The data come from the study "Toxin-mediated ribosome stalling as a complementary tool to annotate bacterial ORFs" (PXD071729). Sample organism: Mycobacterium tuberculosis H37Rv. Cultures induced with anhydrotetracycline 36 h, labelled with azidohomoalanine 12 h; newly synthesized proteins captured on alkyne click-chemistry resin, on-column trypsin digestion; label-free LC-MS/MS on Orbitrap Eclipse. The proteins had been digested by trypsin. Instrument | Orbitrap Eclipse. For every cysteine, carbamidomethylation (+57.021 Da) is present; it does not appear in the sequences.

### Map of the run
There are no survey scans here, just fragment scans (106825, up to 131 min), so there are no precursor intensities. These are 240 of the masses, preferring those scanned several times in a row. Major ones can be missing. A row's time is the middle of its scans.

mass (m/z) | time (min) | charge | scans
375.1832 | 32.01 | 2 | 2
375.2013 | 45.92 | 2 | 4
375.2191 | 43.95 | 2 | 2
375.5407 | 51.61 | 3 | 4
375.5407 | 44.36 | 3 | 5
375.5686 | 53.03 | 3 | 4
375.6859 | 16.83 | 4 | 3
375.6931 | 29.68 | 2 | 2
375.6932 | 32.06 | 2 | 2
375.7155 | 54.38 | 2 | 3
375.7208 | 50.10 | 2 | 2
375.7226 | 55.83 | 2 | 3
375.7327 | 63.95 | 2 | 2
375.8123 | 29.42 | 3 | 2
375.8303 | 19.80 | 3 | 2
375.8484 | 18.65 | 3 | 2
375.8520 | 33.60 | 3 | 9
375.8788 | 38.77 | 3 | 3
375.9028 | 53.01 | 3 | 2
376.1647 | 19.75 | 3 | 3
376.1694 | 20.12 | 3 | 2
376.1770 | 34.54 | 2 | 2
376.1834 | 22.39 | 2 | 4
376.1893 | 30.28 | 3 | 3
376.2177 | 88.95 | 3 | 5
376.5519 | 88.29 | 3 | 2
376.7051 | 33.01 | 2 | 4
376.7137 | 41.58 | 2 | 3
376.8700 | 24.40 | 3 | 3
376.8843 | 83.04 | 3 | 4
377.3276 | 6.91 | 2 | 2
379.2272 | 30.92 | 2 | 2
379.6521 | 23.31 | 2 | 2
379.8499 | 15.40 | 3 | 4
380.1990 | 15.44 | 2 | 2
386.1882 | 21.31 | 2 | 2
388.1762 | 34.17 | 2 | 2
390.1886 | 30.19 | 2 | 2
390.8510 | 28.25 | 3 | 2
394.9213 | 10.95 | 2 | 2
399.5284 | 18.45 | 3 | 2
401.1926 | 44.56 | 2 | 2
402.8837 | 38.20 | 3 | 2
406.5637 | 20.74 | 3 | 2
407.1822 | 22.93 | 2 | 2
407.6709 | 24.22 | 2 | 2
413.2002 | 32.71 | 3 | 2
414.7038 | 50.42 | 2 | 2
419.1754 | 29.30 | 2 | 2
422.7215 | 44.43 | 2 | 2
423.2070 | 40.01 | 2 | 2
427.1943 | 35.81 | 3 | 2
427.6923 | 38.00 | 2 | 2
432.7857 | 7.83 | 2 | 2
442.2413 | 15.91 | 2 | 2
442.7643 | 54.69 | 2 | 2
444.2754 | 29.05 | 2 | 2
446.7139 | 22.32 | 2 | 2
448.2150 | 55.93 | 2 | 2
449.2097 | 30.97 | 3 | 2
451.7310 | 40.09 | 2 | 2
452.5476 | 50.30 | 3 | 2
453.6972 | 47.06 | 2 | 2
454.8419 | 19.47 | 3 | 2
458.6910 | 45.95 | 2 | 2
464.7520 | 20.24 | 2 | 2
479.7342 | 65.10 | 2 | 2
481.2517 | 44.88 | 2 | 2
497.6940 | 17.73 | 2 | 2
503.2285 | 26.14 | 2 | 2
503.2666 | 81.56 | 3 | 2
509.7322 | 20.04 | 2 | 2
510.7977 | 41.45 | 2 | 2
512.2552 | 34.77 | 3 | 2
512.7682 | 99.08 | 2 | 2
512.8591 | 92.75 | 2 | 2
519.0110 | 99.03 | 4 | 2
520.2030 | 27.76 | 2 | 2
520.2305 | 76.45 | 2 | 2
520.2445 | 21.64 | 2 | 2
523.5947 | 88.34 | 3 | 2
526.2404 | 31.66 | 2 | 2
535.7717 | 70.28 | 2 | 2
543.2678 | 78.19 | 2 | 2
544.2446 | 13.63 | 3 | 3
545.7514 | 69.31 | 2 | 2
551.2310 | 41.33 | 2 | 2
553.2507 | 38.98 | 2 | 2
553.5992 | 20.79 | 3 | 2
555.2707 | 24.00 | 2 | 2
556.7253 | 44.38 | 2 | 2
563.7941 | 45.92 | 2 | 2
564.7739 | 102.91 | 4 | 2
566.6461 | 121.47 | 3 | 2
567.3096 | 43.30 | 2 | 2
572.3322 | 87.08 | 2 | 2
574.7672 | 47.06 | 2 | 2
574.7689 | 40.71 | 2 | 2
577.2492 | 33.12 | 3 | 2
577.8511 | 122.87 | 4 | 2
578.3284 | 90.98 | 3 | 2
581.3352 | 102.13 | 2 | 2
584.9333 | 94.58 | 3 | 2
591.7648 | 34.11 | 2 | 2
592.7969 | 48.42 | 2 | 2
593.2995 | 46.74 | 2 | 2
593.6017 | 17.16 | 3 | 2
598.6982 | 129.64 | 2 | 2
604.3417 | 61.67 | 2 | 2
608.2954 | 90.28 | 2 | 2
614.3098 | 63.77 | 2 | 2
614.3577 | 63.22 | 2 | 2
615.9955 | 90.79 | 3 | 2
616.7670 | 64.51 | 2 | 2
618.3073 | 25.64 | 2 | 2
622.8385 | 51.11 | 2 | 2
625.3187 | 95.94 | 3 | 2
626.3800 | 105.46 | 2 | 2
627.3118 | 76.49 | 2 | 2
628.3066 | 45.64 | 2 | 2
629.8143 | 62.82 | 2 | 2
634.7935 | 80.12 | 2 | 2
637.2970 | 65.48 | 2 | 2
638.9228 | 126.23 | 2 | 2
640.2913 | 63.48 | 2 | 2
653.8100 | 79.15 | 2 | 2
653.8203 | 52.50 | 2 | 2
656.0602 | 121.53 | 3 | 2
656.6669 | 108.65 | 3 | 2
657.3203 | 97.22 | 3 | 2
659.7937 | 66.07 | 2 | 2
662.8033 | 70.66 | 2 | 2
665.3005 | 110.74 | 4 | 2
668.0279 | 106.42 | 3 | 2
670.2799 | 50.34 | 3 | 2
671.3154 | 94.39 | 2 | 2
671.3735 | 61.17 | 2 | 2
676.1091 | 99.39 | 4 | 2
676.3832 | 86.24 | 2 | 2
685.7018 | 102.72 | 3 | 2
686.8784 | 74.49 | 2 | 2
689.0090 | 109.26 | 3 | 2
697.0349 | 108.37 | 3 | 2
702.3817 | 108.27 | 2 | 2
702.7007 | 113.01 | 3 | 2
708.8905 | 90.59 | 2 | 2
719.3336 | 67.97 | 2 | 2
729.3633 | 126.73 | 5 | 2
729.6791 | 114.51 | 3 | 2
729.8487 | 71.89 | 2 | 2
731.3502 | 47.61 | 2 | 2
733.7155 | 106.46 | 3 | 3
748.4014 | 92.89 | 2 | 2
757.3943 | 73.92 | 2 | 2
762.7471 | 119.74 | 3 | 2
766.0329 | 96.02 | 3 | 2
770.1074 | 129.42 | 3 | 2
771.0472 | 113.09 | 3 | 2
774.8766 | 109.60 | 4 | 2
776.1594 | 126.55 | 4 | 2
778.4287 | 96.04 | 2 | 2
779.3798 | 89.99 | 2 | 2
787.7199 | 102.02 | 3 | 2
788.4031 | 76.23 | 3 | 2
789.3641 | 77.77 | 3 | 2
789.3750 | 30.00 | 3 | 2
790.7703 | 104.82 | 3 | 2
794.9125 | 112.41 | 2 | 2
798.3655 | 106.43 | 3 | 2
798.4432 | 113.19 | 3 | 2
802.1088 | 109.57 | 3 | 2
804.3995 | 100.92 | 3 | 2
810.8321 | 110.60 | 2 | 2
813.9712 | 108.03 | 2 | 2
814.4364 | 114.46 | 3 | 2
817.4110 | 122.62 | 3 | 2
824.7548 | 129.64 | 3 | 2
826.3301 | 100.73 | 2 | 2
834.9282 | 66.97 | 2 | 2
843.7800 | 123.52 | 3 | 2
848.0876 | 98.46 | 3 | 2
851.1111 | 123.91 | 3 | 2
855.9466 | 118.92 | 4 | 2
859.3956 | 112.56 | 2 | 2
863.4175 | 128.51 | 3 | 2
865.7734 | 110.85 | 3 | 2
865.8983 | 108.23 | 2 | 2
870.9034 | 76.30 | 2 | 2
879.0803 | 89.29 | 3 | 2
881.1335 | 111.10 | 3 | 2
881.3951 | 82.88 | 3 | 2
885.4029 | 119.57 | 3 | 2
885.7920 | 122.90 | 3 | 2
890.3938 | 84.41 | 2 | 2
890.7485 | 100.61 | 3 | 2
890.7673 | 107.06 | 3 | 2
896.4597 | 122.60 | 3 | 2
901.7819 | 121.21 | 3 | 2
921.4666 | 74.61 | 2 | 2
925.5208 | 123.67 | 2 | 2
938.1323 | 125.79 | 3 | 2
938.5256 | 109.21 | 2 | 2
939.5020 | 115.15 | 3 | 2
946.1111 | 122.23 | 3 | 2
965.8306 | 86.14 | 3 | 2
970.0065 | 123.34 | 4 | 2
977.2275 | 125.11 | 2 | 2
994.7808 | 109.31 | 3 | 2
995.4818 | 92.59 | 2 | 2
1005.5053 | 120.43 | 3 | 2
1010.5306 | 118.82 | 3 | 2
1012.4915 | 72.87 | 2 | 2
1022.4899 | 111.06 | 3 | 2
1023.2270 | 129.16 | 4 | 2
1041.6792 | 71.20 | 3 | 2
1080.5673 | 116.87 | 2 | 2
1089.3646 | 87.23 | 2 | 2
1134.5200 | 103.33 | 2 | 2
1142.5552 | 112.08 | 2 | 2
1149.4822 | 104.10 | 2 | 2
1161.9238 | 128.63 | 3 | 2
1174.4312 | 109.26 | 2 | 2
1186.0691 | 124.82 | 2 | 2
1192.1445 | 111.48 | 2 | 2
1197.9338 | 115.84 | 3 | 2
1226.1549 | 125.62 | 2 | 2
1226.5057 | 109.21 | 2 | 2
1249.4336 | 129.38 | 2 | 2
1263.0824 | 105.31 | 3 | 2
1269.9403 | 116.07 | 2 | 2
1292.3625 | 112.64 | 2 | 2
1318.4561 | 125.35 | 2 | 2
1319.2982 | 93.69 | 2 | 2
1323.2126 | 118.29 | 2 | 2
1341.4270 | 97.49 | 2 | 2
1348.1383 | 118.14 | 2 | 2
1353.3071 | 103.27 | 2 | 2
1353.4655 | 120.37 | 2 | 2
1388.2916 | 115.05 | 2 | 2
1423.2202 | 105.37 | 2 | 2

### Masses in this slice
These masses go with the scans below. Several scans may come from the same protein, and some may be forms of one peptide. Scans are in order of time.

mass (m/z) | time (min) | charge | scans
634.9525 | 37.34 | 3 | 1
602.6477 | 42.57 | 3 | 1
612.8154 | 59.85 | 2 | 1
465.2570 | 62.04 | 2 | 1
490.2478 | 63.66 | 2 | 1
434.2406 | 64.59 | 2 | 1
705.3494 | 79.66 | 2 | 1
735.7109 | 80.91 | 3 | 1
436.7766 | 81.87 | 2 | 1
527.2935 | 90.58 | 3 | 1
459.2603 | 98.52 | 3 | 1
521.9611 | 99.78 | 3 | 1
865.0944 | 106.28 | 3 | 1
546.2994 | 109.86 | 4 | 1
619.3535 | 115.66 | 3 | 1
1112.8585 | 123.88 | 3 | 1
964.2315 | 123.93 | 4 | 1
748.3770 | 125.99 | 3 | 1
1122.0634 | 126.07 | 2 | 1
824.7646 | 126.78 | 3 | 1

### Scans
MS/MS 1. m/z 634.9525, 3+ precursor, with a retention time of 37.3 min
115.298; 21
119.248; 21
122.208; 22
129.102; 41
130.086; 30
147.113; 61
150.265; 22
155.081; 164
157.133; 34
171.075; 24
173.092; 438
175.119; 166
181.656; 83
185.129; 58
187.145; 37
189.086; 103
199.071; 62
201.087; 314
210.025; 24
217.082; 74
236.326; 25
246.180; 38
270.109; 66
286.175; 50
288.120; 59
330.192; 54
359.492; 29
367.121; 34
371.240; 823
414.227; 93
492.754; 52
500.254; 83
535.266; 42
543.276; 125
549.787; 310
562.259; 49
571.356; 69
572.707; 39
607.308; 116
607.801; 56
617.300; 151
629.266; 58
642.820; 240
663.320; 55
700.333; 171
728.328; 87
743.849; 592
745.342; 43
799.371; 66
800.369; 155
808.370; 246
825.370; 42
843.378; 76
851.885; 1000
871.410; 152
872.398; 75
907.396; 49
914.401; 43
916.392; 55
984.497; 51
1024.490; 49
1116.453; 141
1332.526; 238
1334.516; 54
Interpreted peaks: 173.09 a2; 175.12 y1; 189.09 internal ES-CO; 199.07 internal ES-H2O; 201.09 b2; 217.08 internal ES; 270.11 b3-H2O; 288.12 b3; 371.24 y3; 414.23 y7²⁺; 500.25 y9²⁺; 549.79 y10²⁺; 607.31 y11²⁺; 642.82 y12²⁺; 700.33 y13²⁺; 743.85 y14²⁺; 799.37 y15-H2O²⁺; 808.37 y15²⁺; 843.38 y16-NH3²⁺; 851.89 y16²⁺; 907.40 y17-H2O²⁺
Leading candidate: AESESDADVGDRANDPVR
Probability correct: 99%
Protein: NAD-specific glutamate dehydrogenase (gdh, O53203)

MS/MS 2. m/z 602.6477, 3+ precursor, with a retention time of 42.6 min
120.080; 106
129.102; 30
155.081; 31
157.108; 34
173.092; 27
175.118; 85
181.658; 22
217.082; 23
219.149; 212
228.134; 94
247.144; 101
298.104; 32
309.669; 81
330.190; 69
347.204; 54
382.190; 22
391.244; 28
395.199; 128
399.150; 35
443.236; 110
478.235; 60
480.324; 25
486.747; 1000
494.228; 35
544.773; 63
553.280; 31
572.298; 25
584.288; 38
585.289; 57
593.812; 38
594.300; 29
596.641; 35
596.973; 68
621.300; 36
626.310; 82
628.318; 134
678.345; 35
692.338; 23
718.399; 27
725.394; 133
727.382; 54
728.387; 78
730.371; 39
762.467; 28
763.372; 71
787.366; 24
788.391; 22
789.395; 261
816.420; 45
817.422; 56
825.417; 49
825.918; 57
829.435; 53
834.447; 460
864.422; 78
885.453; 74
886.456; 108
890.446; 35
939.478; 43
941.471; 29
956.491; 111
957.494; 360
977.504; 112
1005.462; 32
Interpreted peaks: 157.11 y1-H2O; 175.12 y1; 309.67 y5²⁺; 347.20 y3; 478.24 y9-NH3²⁺; 486.75 y9²⁺; 596.64 p-H2O³⁺; 596.97 p-NH3³⁺; 730.37 b14²⁺; 787.37 y7-NH3; 817.42 b8-NH3; 825.42 y16²⁺; 825.92 y16²⁺ isotope; 834.45 b8
Leading candidate: RPPLPTGDPAADRDATR
Probability correct: 90%
Protein: NAD-specific glutamate dehydrogenase (gdh, O53203)
Further peaks fit a co-eluting peptide: FVAGTVGQPGNR/2 at m/z 601.82, with 247.14 b2; 443.24 y4; 628.32 y6; 727.38 y7; 885.45 y9; 956.49 y10

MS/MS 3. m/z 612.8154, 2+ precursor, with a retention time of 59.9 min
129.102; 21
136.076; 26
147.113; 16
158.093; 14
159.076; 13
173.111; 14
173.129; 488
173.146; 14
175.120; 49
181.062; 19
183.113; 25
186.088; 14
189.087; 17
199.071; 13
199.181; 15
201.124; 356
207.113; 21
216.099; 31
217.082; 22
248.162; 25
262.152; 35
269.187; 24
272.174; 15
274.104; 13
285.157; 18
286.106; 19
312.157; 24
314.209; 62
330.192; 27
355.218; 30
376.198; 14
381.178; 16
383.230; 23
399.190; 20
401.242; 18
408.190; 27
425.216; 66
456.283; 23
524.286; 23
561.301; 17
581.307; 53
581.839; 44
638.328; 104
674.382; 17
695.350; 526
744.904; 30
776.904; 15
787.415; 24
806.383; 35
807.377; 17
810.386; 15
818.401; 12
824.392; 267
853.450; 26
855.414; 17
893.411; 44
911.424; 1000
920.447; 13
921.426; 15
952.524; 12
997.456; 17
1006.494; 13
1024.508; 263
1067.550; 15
Interpreted peaks: 136.08 imm(Y); 158.09 y1-NH3; 173.13 a2; 175.12 y1; 183.11 b2-H2O; 189.09 internal SE-CO; 199.07 internal SE-H2O; 201.12 b2; 217.08 internal SE; 262.15 y2; 274.10 internal SEG; 314.21 b3; 383.23 b4-H2O; 401.24 b4; 408.19 y3-NH3; 425.22 y3; 524.29 y4; 581.31 y5; 638.33 y6; 695.35 y7; 806.38 y8-H2O; 824.39 y8; 893.41 y9-H2O; 911.42 y9; 1006.49 y10-H2O; 1024.51 y10
Leading candidate: SLISEGGGVYSR
Probability correct: 99%
Protein: NAD-specific glutamate dehydrogenase (gdh, O53203)

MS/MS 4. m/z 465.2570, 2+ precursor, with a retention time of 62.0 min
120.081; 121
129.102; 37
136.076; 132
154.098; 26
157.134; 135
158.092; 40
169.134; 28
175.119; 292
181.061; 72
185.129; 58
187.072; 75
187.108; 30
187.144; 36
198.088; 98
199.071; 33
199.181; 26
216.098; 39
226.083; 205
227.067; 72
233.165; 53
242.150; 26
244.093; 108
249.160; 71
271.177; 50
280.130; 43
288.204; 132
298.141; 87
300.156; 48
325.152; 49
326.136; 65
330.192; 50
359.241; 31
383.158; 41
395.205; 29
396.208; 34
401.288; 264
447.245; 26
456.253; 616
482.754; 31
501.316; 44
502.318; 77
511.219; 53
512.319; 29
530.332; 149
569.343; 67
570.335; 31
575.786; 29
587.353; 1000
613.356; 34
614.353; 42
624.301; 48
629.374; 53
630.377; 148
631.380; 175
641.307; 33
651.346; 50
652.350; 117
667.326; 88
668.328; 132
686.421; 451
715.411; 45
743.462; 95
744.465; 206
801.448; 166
Interpreted peaks: 158.09 y1-NH3; 175.12 y1; 187.07 internal GE; 216.10 a2; 226.08 b2-H2O; 227.07 b2-NH3; 244.09 b2; 271.18 y2-NH3; 288.20 y2; 300.16 internal GEL; 325.15 b3-H2O; 326.14 b3-NH3; 383.16 b4-NH3; 401.29 y3; 456.25 p-H2O²⁺; 511.22 b5-H2O; 512.32 y4-H2O; 530.33 y4; 569.34 y5-H2O; 587.35 y5; 624.30 b6-H2O; 686.42 y6; 801.45 y7
Leading candidate: QDVGELLR
Probability correct: 99%
Protein: NAD-specific glutamate dehydrogenase (gdh, O53203)

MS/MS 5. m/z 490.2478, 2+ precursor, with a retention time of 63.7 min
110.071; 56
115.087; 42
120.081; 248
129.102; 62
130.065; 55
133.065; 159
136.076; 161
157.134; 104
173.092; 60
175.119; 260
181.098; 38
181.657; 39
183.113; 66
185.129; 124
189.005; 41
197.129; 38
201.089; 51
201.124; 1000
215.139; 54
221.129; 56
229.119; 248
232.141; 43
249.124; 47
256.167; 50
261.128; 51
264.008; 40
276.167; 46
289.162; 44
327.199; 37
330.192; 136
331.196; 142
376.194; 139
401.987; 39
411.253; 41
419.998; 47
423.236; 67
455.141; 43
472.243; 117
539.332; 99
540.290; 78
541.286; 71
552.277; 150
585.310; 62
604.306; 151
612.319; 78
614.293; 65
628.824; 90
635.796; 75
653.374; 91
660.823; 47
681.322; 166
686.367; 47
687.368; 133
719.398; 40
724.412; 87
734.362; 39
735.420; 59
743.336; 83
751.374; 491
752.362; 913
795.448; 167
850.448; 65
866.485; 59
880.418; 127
Interpreted peaks: 120.08 imm(F); 175.12 y1; 201.12 a2; 229.12 b2; 232.14 y2; 289.16 y3; 376.19 y4; 751.37 y7; 880.42 y8
Leading candidate: VEFDLSGGR
Probability correct: 99%
Protein: NAD-specific glutamate dehydrogenase (gdh, O53203)
Further peaks fit a co-eluting peptide: DIAEEFTR/2 at m/z 490.74, with 276.17 y2; 423.24 y3; 552.28 y4; 681.32 y5; 752.36 y6

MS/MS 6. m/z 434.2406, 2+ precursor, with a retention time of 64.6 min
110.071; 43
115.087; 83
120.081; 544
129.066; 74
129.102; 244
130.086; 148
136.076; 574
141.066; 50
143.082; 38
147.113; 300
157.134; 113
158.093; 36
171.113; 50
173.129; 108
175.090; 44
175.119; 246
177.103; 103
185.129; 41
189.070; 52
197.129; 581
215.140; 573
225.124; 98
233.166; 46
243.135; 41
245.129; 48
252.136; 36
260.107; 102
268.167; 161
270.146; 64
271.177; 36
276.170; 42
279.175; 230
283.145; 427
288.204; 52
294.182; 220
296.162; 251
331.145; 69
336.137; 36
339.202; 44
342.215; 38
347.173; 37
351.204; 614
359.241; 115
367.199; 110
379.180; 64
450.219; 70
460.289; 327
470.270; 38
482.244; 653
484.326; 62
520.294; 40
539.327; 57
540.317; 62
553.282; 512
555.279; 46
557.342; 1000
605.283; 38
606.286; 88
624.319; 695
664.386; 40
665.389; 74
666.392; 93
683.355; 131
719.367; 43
Interpreted peaks: 120.08 imm(F); 136.08 imm(Y); 158.09 y1-NH3; 175.12 y1; 252.14 internal PTA-H2O; 270.15 internal PTA; 271.18 y2-NH3; 279.18 y5²⁺; 283.15 a2; 288.20 y2; 342.22 y3-NH3; 359.24 y3; 460.29 y4; 539.33 y5-H2O; 540.32 y5-NH3; 557.34 y5
Leading candidate: YFPTALR
Probability correct: 99%
Protein: NAD-specific glutamate dehydrogenase (gdh, O53203)
Further peaks fit a co-eluting peptide: ELAAMGFK/2 at m/z 433.73, with 147.11 y1; 243.14 b2; 294.18 y2; 351.20 y3; 482.24 y4; 553.28 y5; 624.32 y6

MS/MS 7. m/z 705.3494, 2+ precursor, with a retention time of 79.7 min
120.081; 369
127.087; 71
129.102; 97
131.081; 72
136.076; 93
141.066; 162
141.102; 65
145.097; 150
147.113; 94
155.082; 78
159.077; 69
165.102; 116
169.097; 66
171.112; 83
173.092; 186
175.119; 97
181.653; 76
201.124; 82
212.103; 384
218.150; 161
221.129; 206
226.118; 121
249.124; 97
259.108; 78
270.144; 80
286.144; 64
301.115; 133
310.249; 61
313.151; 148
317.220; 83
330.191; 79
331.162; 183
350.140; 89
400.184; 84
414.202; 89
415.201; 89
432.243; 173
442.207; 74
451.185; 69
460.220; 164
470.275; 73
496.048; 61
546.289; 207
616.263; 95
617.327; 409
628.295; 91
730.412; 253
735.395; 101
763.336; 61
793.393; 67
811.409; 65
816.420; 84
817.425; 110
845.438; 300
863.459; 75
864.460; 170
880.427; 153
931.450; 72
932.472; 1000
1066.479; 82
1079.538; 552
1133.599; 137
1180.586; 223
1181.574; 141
Interpreted peaks: 120.08 imm(F); 129.10 y1-H2O; 131.08 a2; 141.07 b2-H2O; 145.10 internal TA-CO; 147.11 y1; 155.08 internal TA-H2O; 159.08 b2; 171.11 internal VA; 173.09 internal TA; 201.12 y2-NH3; 212.10 b3-H2O; 218.15 y2; 221.13 internal TF-CO; 249.12 internal TF; 301.12 internal AND; 313.15 b4-H2O; 317.22 y3; 331.16 b4; 400.18 internal ANDV; 414.20 internal DIAN; 432.24 y4; 451.19 internal TFSD; 460.22 b5-H2O; 546.29 y5; 617.33 y6; 730.41 y7; 845.44 y8; 932.47 y9; 1079.54 y10; 1180.59 y11
Leading candidate: GTATFSDIANDVAK
Probability correct: 99%
Protein: NAD-specific glutamate dehydrogenase (gdh, O53203)

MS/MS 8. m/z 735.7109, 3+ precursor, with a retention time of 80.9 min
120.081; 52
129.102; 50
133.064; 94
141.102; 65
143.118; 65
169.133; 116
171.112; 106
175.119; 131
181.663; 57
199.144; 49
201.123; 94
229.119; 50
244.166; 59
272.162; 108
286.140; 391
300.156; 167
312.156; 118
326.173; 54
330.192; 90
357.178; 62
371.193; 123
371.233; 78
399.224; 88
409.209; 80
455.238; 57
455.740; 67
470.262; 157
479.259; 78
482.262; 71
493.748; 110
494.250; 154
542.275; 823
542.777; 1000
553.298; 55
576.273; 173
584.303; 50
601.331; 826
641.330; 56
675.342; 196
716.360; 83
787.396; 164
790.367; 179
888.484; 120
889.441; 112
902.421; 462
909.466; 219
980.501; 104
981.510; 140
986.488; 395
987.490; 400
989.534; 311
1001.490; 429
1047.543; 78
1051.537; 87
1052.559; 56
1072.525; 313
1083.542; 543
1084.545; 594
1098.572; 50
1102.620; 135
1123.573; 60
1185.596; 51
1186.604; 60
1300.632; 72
Interpreted peaks: 175.12 y1; 312.16 internal PVD; 326.17 internal PEV; 357.18 internal VAGE; 409.21 internal PPVD; 482.26 internal PEVGV; 493.75 y9²⁺; 542.28 y10²⁺; 542.78 y10²⁺ isotope; 553.30 internal PEVGVA; 576.27 y5; 675.34 y6; 790.37 y7; 889.44 y8; 909.47 b10; 980.50 b11; 986.49 y9; 987.49 y9 isotope; 1051.54 b12; 1083.54 y10; 1084.55 y10 isotope
Leading candidate: LPEVGVAGEGAAAPPVDVSEANR
Probability correct: 90%
Protein: NAD-specific glutamate dehydrogenase (gdh, O53203)
Further peaks fit a co-eluting peptide: VADLAVDADPLSER/2 at m/z 735.88, with 171.11 b2; 286.14 b3; 399.22 b4; 470.26 b5; 601.33 y5; 716.36 y6; 787.40 y7; 902.42 y8; 1001.49 y9; 1072.53 y10; 1300.63 y12

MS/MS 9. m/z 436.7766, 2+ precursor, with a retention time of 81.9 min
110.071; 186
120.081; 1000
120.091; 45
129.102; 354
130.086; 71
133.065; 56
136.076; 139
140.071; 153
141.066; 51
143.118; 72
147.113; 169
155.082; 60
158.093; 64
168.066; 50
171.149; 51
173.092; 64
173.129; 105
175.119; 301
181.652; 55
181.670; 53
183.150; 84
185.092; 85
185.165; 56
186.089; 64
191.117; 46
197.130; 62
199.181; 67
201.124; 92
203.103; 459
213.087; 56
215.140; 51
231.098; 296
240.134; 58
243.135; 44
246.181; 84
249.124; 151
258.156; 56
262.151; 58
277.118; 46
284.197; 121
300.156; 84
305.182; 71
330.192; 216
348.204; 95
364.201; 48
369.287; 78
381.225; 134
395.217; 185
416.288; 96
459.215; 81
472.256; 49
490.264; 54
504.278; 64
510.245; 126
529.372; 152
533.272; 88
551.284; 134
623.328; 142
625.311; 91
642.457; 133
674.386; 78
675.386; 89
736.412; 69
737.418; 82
Interpreted peaks: 129.10 y1-H2O; 130.09 y1-NH3; 147.11 y1; 203.10 a2; 213.09 b2-H2O; 231.10 b2; 246.18 y2; 284.20 internal ILG; 416.29 y4; 529.37 y5; 642.46 y6
Leading candidate: TEILGLVK
Probability correct: 99%
Protein: NAD-specific glutamate dehydrogenase (gdh, O53203)
Further peaks fit a co-eluting peptide: TVANFVGLAQGTK/3 at m/z 435.91, with 201.12 b2; 305.18 y3; 504.28 y5; 533.27 b5; 674.39 y7

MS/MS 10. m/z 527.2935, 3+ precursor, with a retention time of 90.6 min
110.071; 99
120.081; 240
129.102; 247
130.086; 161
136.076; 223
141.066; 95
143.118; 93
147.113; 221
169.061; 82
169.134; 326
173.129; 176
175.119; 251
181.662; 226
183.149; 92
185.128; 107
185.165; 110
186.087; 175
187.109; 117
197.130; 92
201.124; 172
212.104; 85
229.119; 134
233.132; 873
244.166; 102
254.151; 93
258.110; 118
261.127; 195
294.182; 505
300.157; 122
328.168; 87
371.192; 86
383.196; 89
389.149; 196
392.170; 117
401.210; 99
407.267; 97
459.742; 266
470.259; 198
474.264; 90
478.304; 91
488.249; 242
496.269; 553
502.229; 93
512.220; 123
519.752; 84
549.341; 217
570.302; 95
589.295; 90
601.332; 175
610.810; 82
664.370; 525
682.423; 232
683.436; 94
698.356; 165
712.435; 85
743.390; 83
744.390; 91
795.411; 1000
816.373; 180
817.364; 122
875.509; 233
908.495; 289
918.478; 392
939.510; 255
Interpreted peaks: 110.07 imm(H); 129.10 y1-H2O; 130.09 y1-NH3; 147.11 y1; 169.06 b2-NH3; 186.09 b2; 470.26 y8²⁺; 743.39 y6; 875.51 y8-CH4SO; 939.51 y8
Leading candidate: ANAASLLPVHAM[+15.9949]QIK
Probability correct: 90%
Protein: NAD-specific glutamate dehydrogenase (gdh, O53203)
Further peaks fit a co-eluting peptide: M[+15.9949]LMDAAIFK/2 at m/z 528.27, with 261.13 b2; 294.18 y2; 392.17 b3; 407.27 y3; 478.30 y4; 549.34 y5; 664.37 y6; 795.41 y7; 908.50 y8

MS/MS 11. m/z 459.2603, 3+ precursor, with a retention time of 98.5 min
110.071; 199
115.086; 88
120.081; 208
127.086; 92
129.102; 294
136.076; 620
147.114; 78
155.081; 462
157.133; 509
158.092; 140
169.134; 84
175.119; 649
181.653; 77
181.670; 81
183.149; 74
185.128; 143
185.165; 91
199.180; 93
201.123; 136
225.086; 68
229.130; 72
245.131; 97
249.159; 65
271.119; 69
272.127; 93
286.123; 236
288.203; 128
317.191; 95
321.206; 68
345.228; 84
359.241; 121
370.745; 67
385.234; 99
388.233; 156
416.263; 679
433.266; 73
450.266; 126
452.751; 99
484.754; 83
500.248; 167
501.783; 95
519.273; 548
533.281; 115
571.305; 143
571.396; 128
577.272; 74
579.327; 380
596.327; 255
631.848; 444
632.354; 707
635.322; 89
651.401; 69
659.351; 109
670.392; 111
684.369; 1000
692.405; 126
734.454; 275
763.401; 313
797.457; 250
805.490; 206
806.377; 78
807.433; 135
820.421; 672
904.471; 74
Interpreted peaks: 136.08 imm(Y); 157.13 a2; 158.09 y1-NH3; 175.12 y1; 185.13 b2; 288.20 y2; 359.24 y3; 416.26 y4; 500.25 internal IRDD; 579.33 y5; 596.33 y10²⁺; 631.85 y11²⁺; 684.37 b6; 692.41 y6; 797.46 b7; 807.43 y7
Leading candidate: LAIRDDIYGALR
Probability correct: 99%
Protein: NAD-specific glutamate dehydrogenase (gdh, O53203)

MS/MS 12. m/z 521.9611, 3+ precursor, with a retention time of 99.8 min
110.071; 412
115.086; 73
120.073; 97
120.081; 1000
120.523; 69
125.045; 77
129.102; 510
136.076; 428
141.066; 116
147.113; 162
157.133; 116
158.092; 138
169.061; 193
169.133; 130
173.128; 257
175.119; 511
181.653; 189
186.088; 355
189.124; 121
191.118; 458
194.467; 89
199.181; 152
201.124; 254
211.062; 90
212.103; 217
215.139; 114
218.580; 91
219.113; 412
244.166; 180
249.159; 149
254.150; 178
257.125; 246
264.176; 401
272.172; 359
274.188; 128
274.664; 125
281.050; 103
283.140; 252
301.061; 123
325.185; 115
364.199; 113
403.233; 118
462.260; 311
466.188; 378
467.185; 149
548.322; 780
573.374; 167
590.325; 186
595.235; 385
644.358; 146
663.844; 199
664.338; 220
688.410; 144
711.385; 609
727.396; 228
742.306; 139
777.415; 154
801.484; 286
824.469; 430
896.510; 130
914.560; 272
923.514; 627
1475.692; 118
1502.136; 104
Against scan 10, the neutral mass is about 16.00 Da lighter. Shared peaks include scan 10's b2 and y1. Shifted by that mass, divided by the ion's charge: that scan's y6 to 727.40, y8 to 923.51, y8²⁺ to 462.26.
Interpreted peaks: 110.07 imm(H); 129.10 y1-H2O; 147.11 y1; 158.09 a2; 169.06 b2-NH3; 186.09 b2; 257.13 b3; 364.20 y6²⁺; 462.26 y8²⁺; 590.33 y5; 727.40 y6; 923.51 y8
Leading candidate: ANAASLLPVHAMQIK
Probability correct: 90%
Protein: NAD-specific glutamate dehydrogenase (gdh, O53203)

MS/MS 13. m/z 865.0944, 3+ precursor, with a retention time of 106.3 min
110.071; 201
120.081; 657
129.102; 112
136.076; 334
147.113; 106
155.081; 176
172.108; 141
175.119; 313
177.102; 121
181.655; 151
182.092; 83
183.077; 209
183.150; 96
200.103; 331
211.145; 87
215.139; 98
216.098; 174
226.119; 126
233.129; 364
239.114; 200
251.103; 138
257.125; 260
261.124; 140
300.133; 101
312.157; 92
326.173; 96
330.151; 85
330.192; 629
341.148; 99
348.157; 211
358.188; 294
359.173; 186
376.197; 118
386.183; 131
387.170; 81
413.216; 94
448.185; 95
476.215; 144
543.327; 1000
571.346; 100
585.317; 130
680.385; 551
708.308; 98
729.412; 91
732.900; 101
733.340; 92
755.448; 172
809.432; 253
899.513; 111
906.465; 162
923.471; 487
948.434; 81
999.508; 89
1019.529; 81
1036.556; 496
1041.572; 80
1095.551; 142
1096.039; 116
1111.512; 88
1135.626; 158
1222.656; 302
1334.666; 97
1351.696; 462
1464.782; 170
Interpreted peaks: 110.07 imm(H); 120.08 imm(F); 136.08 imm(Y); 172.11 a2; 175.12 y1; 182.09 b2-H2O; 183.08 b2-NH3; 200.10 b2; 216.10 internal SQ; 233.13 internal PY-CO; 239.11 b3-H2O; 251.10 internal YS; 257.13 b3; 261.12 internal PY; 348.16 internal PYS; 386.18 b4-H2O; 387.17 b4-NH3; 476.22 internal PYSQ; 543.33 y5; 680.39 y6; 732.90 y13²⁺; 733.34 b7-H2O; 809.43 y7; 923.47 y8; 1019.53 y9-NH3; 1036.56 y9; 1095.55 y19²⁺; 1135.63 y10; 1222.66 y11; 1334.67 y12-NH3; 1351.70 y12; 1464.78 y13
Leading candidate: QAGFPYSQSYIESVLNEHPATVR
Probability correct: 99%
Protein: NAD-specific glutamate dehydrogenase (gdh, O53203)

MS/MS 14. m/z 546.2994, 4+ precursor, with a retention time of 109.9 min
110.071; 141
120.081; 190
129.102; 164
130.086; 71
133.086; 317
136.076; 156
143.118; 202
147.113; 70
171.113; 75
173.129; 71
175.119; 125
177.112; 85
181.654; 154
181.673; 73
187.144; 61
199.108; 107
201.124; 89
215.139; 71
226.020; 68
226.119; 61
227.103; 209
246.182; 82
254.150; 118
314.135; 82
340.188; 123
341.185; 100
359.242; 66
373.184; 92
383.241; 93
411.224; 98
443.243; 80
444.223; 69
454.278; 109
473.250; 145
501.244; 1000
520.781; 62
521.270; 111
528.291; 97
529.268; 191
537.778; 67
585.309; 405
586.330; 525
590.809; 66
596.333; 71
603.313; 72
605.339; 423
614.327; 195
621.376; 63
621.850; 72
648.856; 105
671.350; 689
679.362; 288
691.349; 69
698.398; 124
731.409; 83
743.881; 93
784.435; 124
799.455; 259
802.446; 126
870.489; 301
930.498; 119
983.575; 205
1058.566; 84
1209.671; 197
Interpreted peaks: 110.07 imm(H); 129.10 y1-H2O; 130.09 y1-NH3; 143.12 internal GI-CO; 147.11 y1; 171.11 internal GI; 187.14 internal LT-CO; 199.11 internal PE-CO; 215.14 internal LT; 227.10 internal PE; 246.18 y2; 314.14 internal SPE; 340.19 internal PEL; 373.18 b3; 383.24 y3; 411.22 internal PELA; 443.24 b9²⁺; 444.22 b4; 454.28 y4; 473.25 a5; 501.24 b5; 586.33 a6; 590.81 b12-H2O²⁺; 596.33 y11-H2O²⁺; 605.34 y11²⁺; 614.33 b6; 648.86 y12²⁺; 671.35 b7; 698.40 y6; 784.44 b8; 799.46 y7; 870.49 y8; 983.58 y9; 1209.67 y11
Leading candidate: RSEAGIGLTSPELATLMAHVK with an M+1 precursor
Probability correct: 99%
Protein: NAD-specific glutamate dehydrogenase (gdh, O53203)

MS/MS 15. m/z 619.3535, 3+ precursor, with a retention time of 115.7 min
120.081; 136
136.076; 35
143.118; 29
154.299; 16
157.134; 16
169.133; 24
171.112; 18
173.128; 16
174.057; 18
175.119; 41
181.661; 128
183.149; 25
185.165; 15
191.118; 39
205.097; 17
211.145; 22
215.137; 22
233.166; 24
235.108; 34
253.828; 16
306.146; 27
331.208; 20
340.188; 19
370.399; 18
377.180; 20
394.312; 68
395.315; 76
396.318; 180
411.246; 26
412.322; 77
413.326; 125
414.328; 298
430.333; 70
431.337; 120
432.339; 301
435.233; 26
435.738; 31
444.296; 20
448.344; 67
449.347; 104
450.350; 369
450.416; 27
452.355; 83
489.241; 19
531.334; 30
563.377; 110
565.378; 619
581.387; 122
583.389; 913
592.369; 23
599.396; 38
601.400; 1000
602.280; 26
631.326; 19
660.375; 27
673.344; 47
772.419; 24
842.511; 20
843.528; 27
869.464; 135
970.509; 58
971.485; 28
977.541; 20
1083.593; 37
Interpreted peaks: 120.08 imm(F); 136.08 imm(Y); 143.12 a2; 171.11 b2; 175.12 y1; 411.25 y3; 435.23 y7²⁺; 660.38 b7; 673.34 y5; 772.42 y6; 869.46 y7; 970.51 y8; 1083.59 y9
Leading candidate: LGIAYAAILTPVFDVHR
Probability correct: 90%
Protein: NAD-specific glutamate dehydrogenase (gdh, O53203)

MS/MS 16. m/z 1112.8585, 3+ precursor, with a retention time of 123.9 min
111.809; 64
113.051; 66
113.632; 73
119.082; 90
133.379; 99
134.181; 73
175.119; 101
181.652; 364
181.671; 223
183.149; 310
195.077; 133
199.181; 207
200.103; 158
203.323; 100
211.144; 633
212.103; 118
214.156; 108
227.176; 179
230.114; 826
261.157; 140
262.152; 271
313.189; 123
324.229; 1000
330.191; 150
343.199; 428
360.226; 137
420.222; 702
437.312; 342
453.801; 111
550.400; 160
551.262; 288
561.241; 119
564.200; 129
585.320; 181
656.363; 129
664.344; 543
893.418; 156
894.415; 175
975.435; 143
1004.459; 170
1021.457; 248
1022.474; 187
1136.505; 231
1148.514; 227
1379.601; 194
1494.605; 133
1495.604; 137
Interpreted peaks: 175.12 y1; 199.18 internal LL-CO; 200.10 internal AQ; 212.10 b2-H2O; 227.18 internal LL; 230.11 b2; 262.15 y2; 313.19 internal AQL; 343.20 b3; 420.22 y4; 551.26 y5; 585.32 b5; 664.34 y6; 893.42 y8; 894.42 y8 isotope; 1004.46 y9-NH3; 1136.51 y10; 1148.51 b10; 1379.60 y12; 1494.61 y13; 1495.60 y13 isotope
Leading candidate: TQLLESMTDEVAQLVLADNEDQNDLMGTSR
Probability correct: 90%
Protein: NAD-specific glutamate dehydrogenase (gdh, O53203)

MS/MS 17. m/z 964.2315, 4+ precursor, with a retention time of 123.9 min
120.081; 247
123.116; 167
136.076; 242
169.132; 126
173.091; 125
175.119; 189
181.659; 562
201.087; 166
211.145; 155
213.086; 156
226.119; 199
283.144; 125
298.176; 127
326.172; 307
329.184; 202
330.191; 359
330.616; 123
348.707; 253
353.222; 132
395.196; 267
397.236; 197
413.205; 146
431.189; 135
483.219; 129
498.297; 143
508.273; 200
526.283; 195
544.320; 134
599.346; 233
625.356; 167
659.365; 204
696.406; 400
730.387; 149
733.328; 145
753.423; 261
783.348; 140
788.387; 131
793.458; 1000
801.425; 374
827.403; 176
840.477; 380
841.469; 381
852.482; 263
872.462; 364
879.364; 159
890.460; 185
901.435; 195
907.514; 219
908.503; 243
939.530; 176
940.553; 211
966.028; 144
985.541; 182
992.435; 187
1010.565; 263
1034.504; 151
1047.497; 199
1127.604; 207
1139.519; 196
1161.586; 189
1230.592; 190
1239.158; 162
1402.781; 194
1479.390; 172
Interpreted peaks: 120.08 imm(F); 136.08 imm(Y); 173.09 a2; 175.12 y1; 201.09 b2; 326.17 internal PEV; 348.71 y6²⁺; 397.24 y7²⁺; 599.35 y5; 696.41 y6; 793.46 y7; 879.36 b8; 890.46 y8-NH3; 907.51 y8; 992.44 b9; 1139.52 b10
Leading candidate: AEGVACYQLFISGLLDVTDNVDHATASVNPPPEVVR
Probability correct: 90%
Protein: NAD-specific glutamate dehydrogenase (gdh, O53203)

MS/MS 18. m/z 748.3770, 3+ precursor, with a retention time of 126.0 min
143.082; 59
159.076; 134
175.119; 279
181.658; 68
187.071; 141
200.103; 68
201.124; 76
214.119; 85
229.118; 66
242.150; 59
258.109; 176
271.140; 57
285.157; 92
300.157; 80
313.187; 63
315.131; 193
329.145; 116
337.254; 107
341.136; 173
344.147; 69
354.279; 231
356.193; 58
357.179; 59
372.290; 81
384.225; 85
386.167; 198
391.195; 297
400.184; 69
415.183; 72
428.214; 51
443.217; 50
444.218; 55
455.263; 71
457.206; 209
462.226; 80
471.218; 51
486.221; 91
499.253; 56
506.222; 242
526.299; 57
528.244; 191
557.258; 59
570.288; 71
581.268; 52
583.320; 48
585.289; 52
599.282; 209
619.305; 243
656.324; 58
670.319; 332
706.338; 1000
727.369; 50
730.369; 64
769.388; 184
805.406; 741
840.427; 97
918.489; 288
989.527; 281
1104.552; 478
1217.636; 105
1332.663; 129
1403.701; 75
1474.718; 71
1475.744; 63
Interpreted peaks: 143.08 internal AA; 159.08 a2; 175.12 y1; 187.07 b2; 200.10 internal AQ; 201.12 internal SL; 214.12 internal AAA; 229.12 internal DI; 242.15 internal AAV; 258.11 internal AAD; 271.14 internal AQA; 285.16 internal AAAA; 300.16 internal ADI; 313.19 internal AAAV; 315.13 b3; 344.15 internal DID; 357.18 internal VAAD; 386.17 b4; 391.20 y3; 415.18 internal ADID; 457.21 b5; 506.22 y4; 528.24 b6; 581.27 b7-H2O; 599.28 b7; 619.31 y5; 670.32 b8; 706.34 y6; 769.39 b9; 805.41 y7; 840.43 b10; 918.49 y8; 989.53 y9; 1104.55 y10; 1217.64 y11; 1332.66 y12; 1403.70 y13
Leading candidate: DAQAAAAAVAADIDALVSLDTDR
Probability correct: 99%
Protein: NAD-specific glutamate dehydrogenase (gdh, O53203)

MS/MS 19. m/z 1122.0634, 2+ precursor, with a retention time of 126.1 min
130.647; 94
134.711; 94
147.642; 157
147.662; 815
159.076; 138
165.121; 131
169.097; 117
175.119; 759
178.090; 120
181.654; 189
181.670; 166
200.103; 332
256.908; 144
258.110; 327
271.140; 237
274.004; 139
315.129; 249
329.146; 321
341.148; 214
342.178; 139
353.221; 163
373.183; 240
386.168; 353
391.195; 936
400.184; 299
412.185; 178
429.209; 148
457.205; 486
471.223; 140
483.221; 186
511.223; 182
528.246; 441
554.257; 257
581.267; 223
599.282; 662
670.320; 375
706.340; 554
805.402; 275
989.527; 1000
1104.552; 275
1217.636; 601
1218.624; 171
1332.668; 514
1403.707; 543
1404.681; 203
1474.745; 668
Same neutral mass as scan 18, in a different charge state and at about the same time. Shared peaks include that scan's y3, y6, y7, y9, y10, y11, y12 and y13.
Interpreted peaks: 159.08 a2; 175.12 y1; 200.10 internal AQ; 258.11 internal AAD; 271.14 internal AQA; 315.13 b3; 342.18 internal AQAA; 373.18 y3-H2O; 386.17 b4; 391.20 y3; 429.21 a5; 457.21 b5; 511.22 b6-NH3; 528.25 b6; 581.27 b7-H2O; 599.28 b7; 670.32 b8; 706.34 y6; 805.40 y7; 989.53 y9; 1104.55 y10; 1217.64 y11; 1332.67 y12; 1403.71 y13; 1474.75 y14
Leading candidate: DAQAAAAAVAADIDALVSLDTDR
Probability correct: 99%
Protein: NAD-specific glutamate dehydrogenase (gdh, O53203)

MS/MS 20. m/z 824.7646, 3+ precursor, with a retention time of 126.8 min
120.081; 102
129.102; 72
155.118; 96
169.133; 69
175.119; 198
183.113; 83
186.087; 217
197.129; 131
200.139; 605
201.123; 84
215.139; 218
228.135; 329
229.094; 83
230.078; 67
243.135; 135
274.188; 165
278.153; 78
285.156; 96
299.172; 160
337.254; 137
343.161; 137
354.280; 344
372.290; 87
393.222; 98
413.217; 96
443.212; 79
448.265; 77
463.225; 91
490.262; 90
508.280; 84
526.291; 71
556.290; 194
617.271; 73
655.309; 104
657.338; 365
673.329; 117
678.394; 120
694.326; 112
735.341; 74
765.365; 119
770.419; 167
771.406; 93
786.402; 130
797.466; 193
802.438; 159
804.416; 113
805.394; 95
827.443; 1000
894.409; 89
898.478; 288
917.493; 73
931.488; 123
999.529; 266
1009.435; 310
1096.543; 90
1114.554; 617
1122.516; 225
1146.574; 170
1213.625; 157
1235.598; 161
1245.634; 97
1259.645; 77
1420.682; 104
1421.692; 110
Interpreted peaks: 120.08 imm(F); 175.12 y1; 183.11 internal VT-H2O; 200.14 internal IN-CO; 201.12 internal VT; 215.14 a2; 228.14 internal IN; 230.08 internal ND; 243.14 b2; 343.16 internal IND; 393.22 y3; 443.21 internal DLVD; 463.23 internal TTM[+15.9949]L; 526.29 b5-H2O; 556.29 y4; 657.34 y5; 673.33 b6-H2O; 770.42 y6; 786.40 b7-H2O; 804.42 b7; 827.44 y7; 898.48 y8; 917.49 b8; 999.53 y9; 1096.54 y10-H2O; 1114.55 y10; 1146.57 b10; 1213.63 y11; 1259.65 b11
Leading candidate: EIVTTM[+15.9949]LINDLVDTAGITYAFR
Probability correct: 99%
Protein: NAD-specific glutamate dehydrogenase (gdh, O53203)

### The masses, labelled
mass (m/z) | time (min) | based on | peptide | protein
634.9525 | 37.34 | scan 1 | AESESDADVGDRANDPVR | gdh
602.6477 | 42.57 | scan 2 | RPPLPTGDPAADRDATR | gdh
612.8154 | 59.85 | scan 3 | SLISEGGGVYSR | gdh
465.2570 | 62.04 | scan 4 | QDVGELLR | gdh
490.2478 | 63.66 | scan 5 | VEFDLSGGR | gdh
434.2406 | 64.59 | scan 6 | YFPTALR | gdh
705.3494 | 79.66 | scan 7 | GTATFSDIANDVAK | gdh
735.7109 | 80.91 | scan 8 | LPEVGVAGEGAAAPPVDVSEANR | gdh
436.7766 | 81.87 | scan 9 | TEILGLVK | gdh
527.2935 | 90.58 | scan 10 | ANAASLLPVHAM[+15.9949]QIK | gdh
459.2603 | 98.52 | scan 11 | LAIRDDIYGALR | gdh
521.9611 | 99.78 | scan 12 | ANAASLLPVHAMQIK | gdh
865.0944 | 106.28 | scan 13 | QAGFPYSQSYIESVLNEHPATVR | gdh
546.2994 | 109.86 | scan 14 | RSEAGIGLTSPELATLMAHVK with an M+1 precursor | gdh
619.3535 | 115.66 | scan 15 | LGIAYAAILTPVFDVHR | gdh
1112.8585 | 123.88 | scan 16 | TQLLESMTDEVAQLVLADNEDQNDLMGTSR | gdh
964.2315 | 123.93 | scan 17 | AEGVACYQLFISGLLDVTDNVDHATASVNPPPEVVR | gdh
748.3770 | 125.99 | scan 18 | DAQAAAAAVAADIDALVSLDTDR | gdh
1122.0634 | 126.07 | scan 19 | DAQAAAAAVAADIDALVSLDTDR | gdh
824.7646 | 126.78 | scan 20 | EIVTTM[+15.9949]LINDLVDTAGITYAFR | gdh

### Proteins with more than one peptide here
- Scans 1, 2, 3, 4, 5, 6, 7, 8, 9, 10, 11, 12, 13, 14, 15, 16, 17, 18, 19 and 20: 18 peptides of NAD-specific glutamate dehydrogenase (gdh, O53203). These scans cover residues 117-133, 220-227, 454-476, 672-694, 716-738, 823-830, 852-904, 919-932, 1048-1059, 1115-1132, 1157-1165, 1205-1249, 1273-1293, 1318-1324, 1339-1360 and 1541-1552 of its 1624 residues.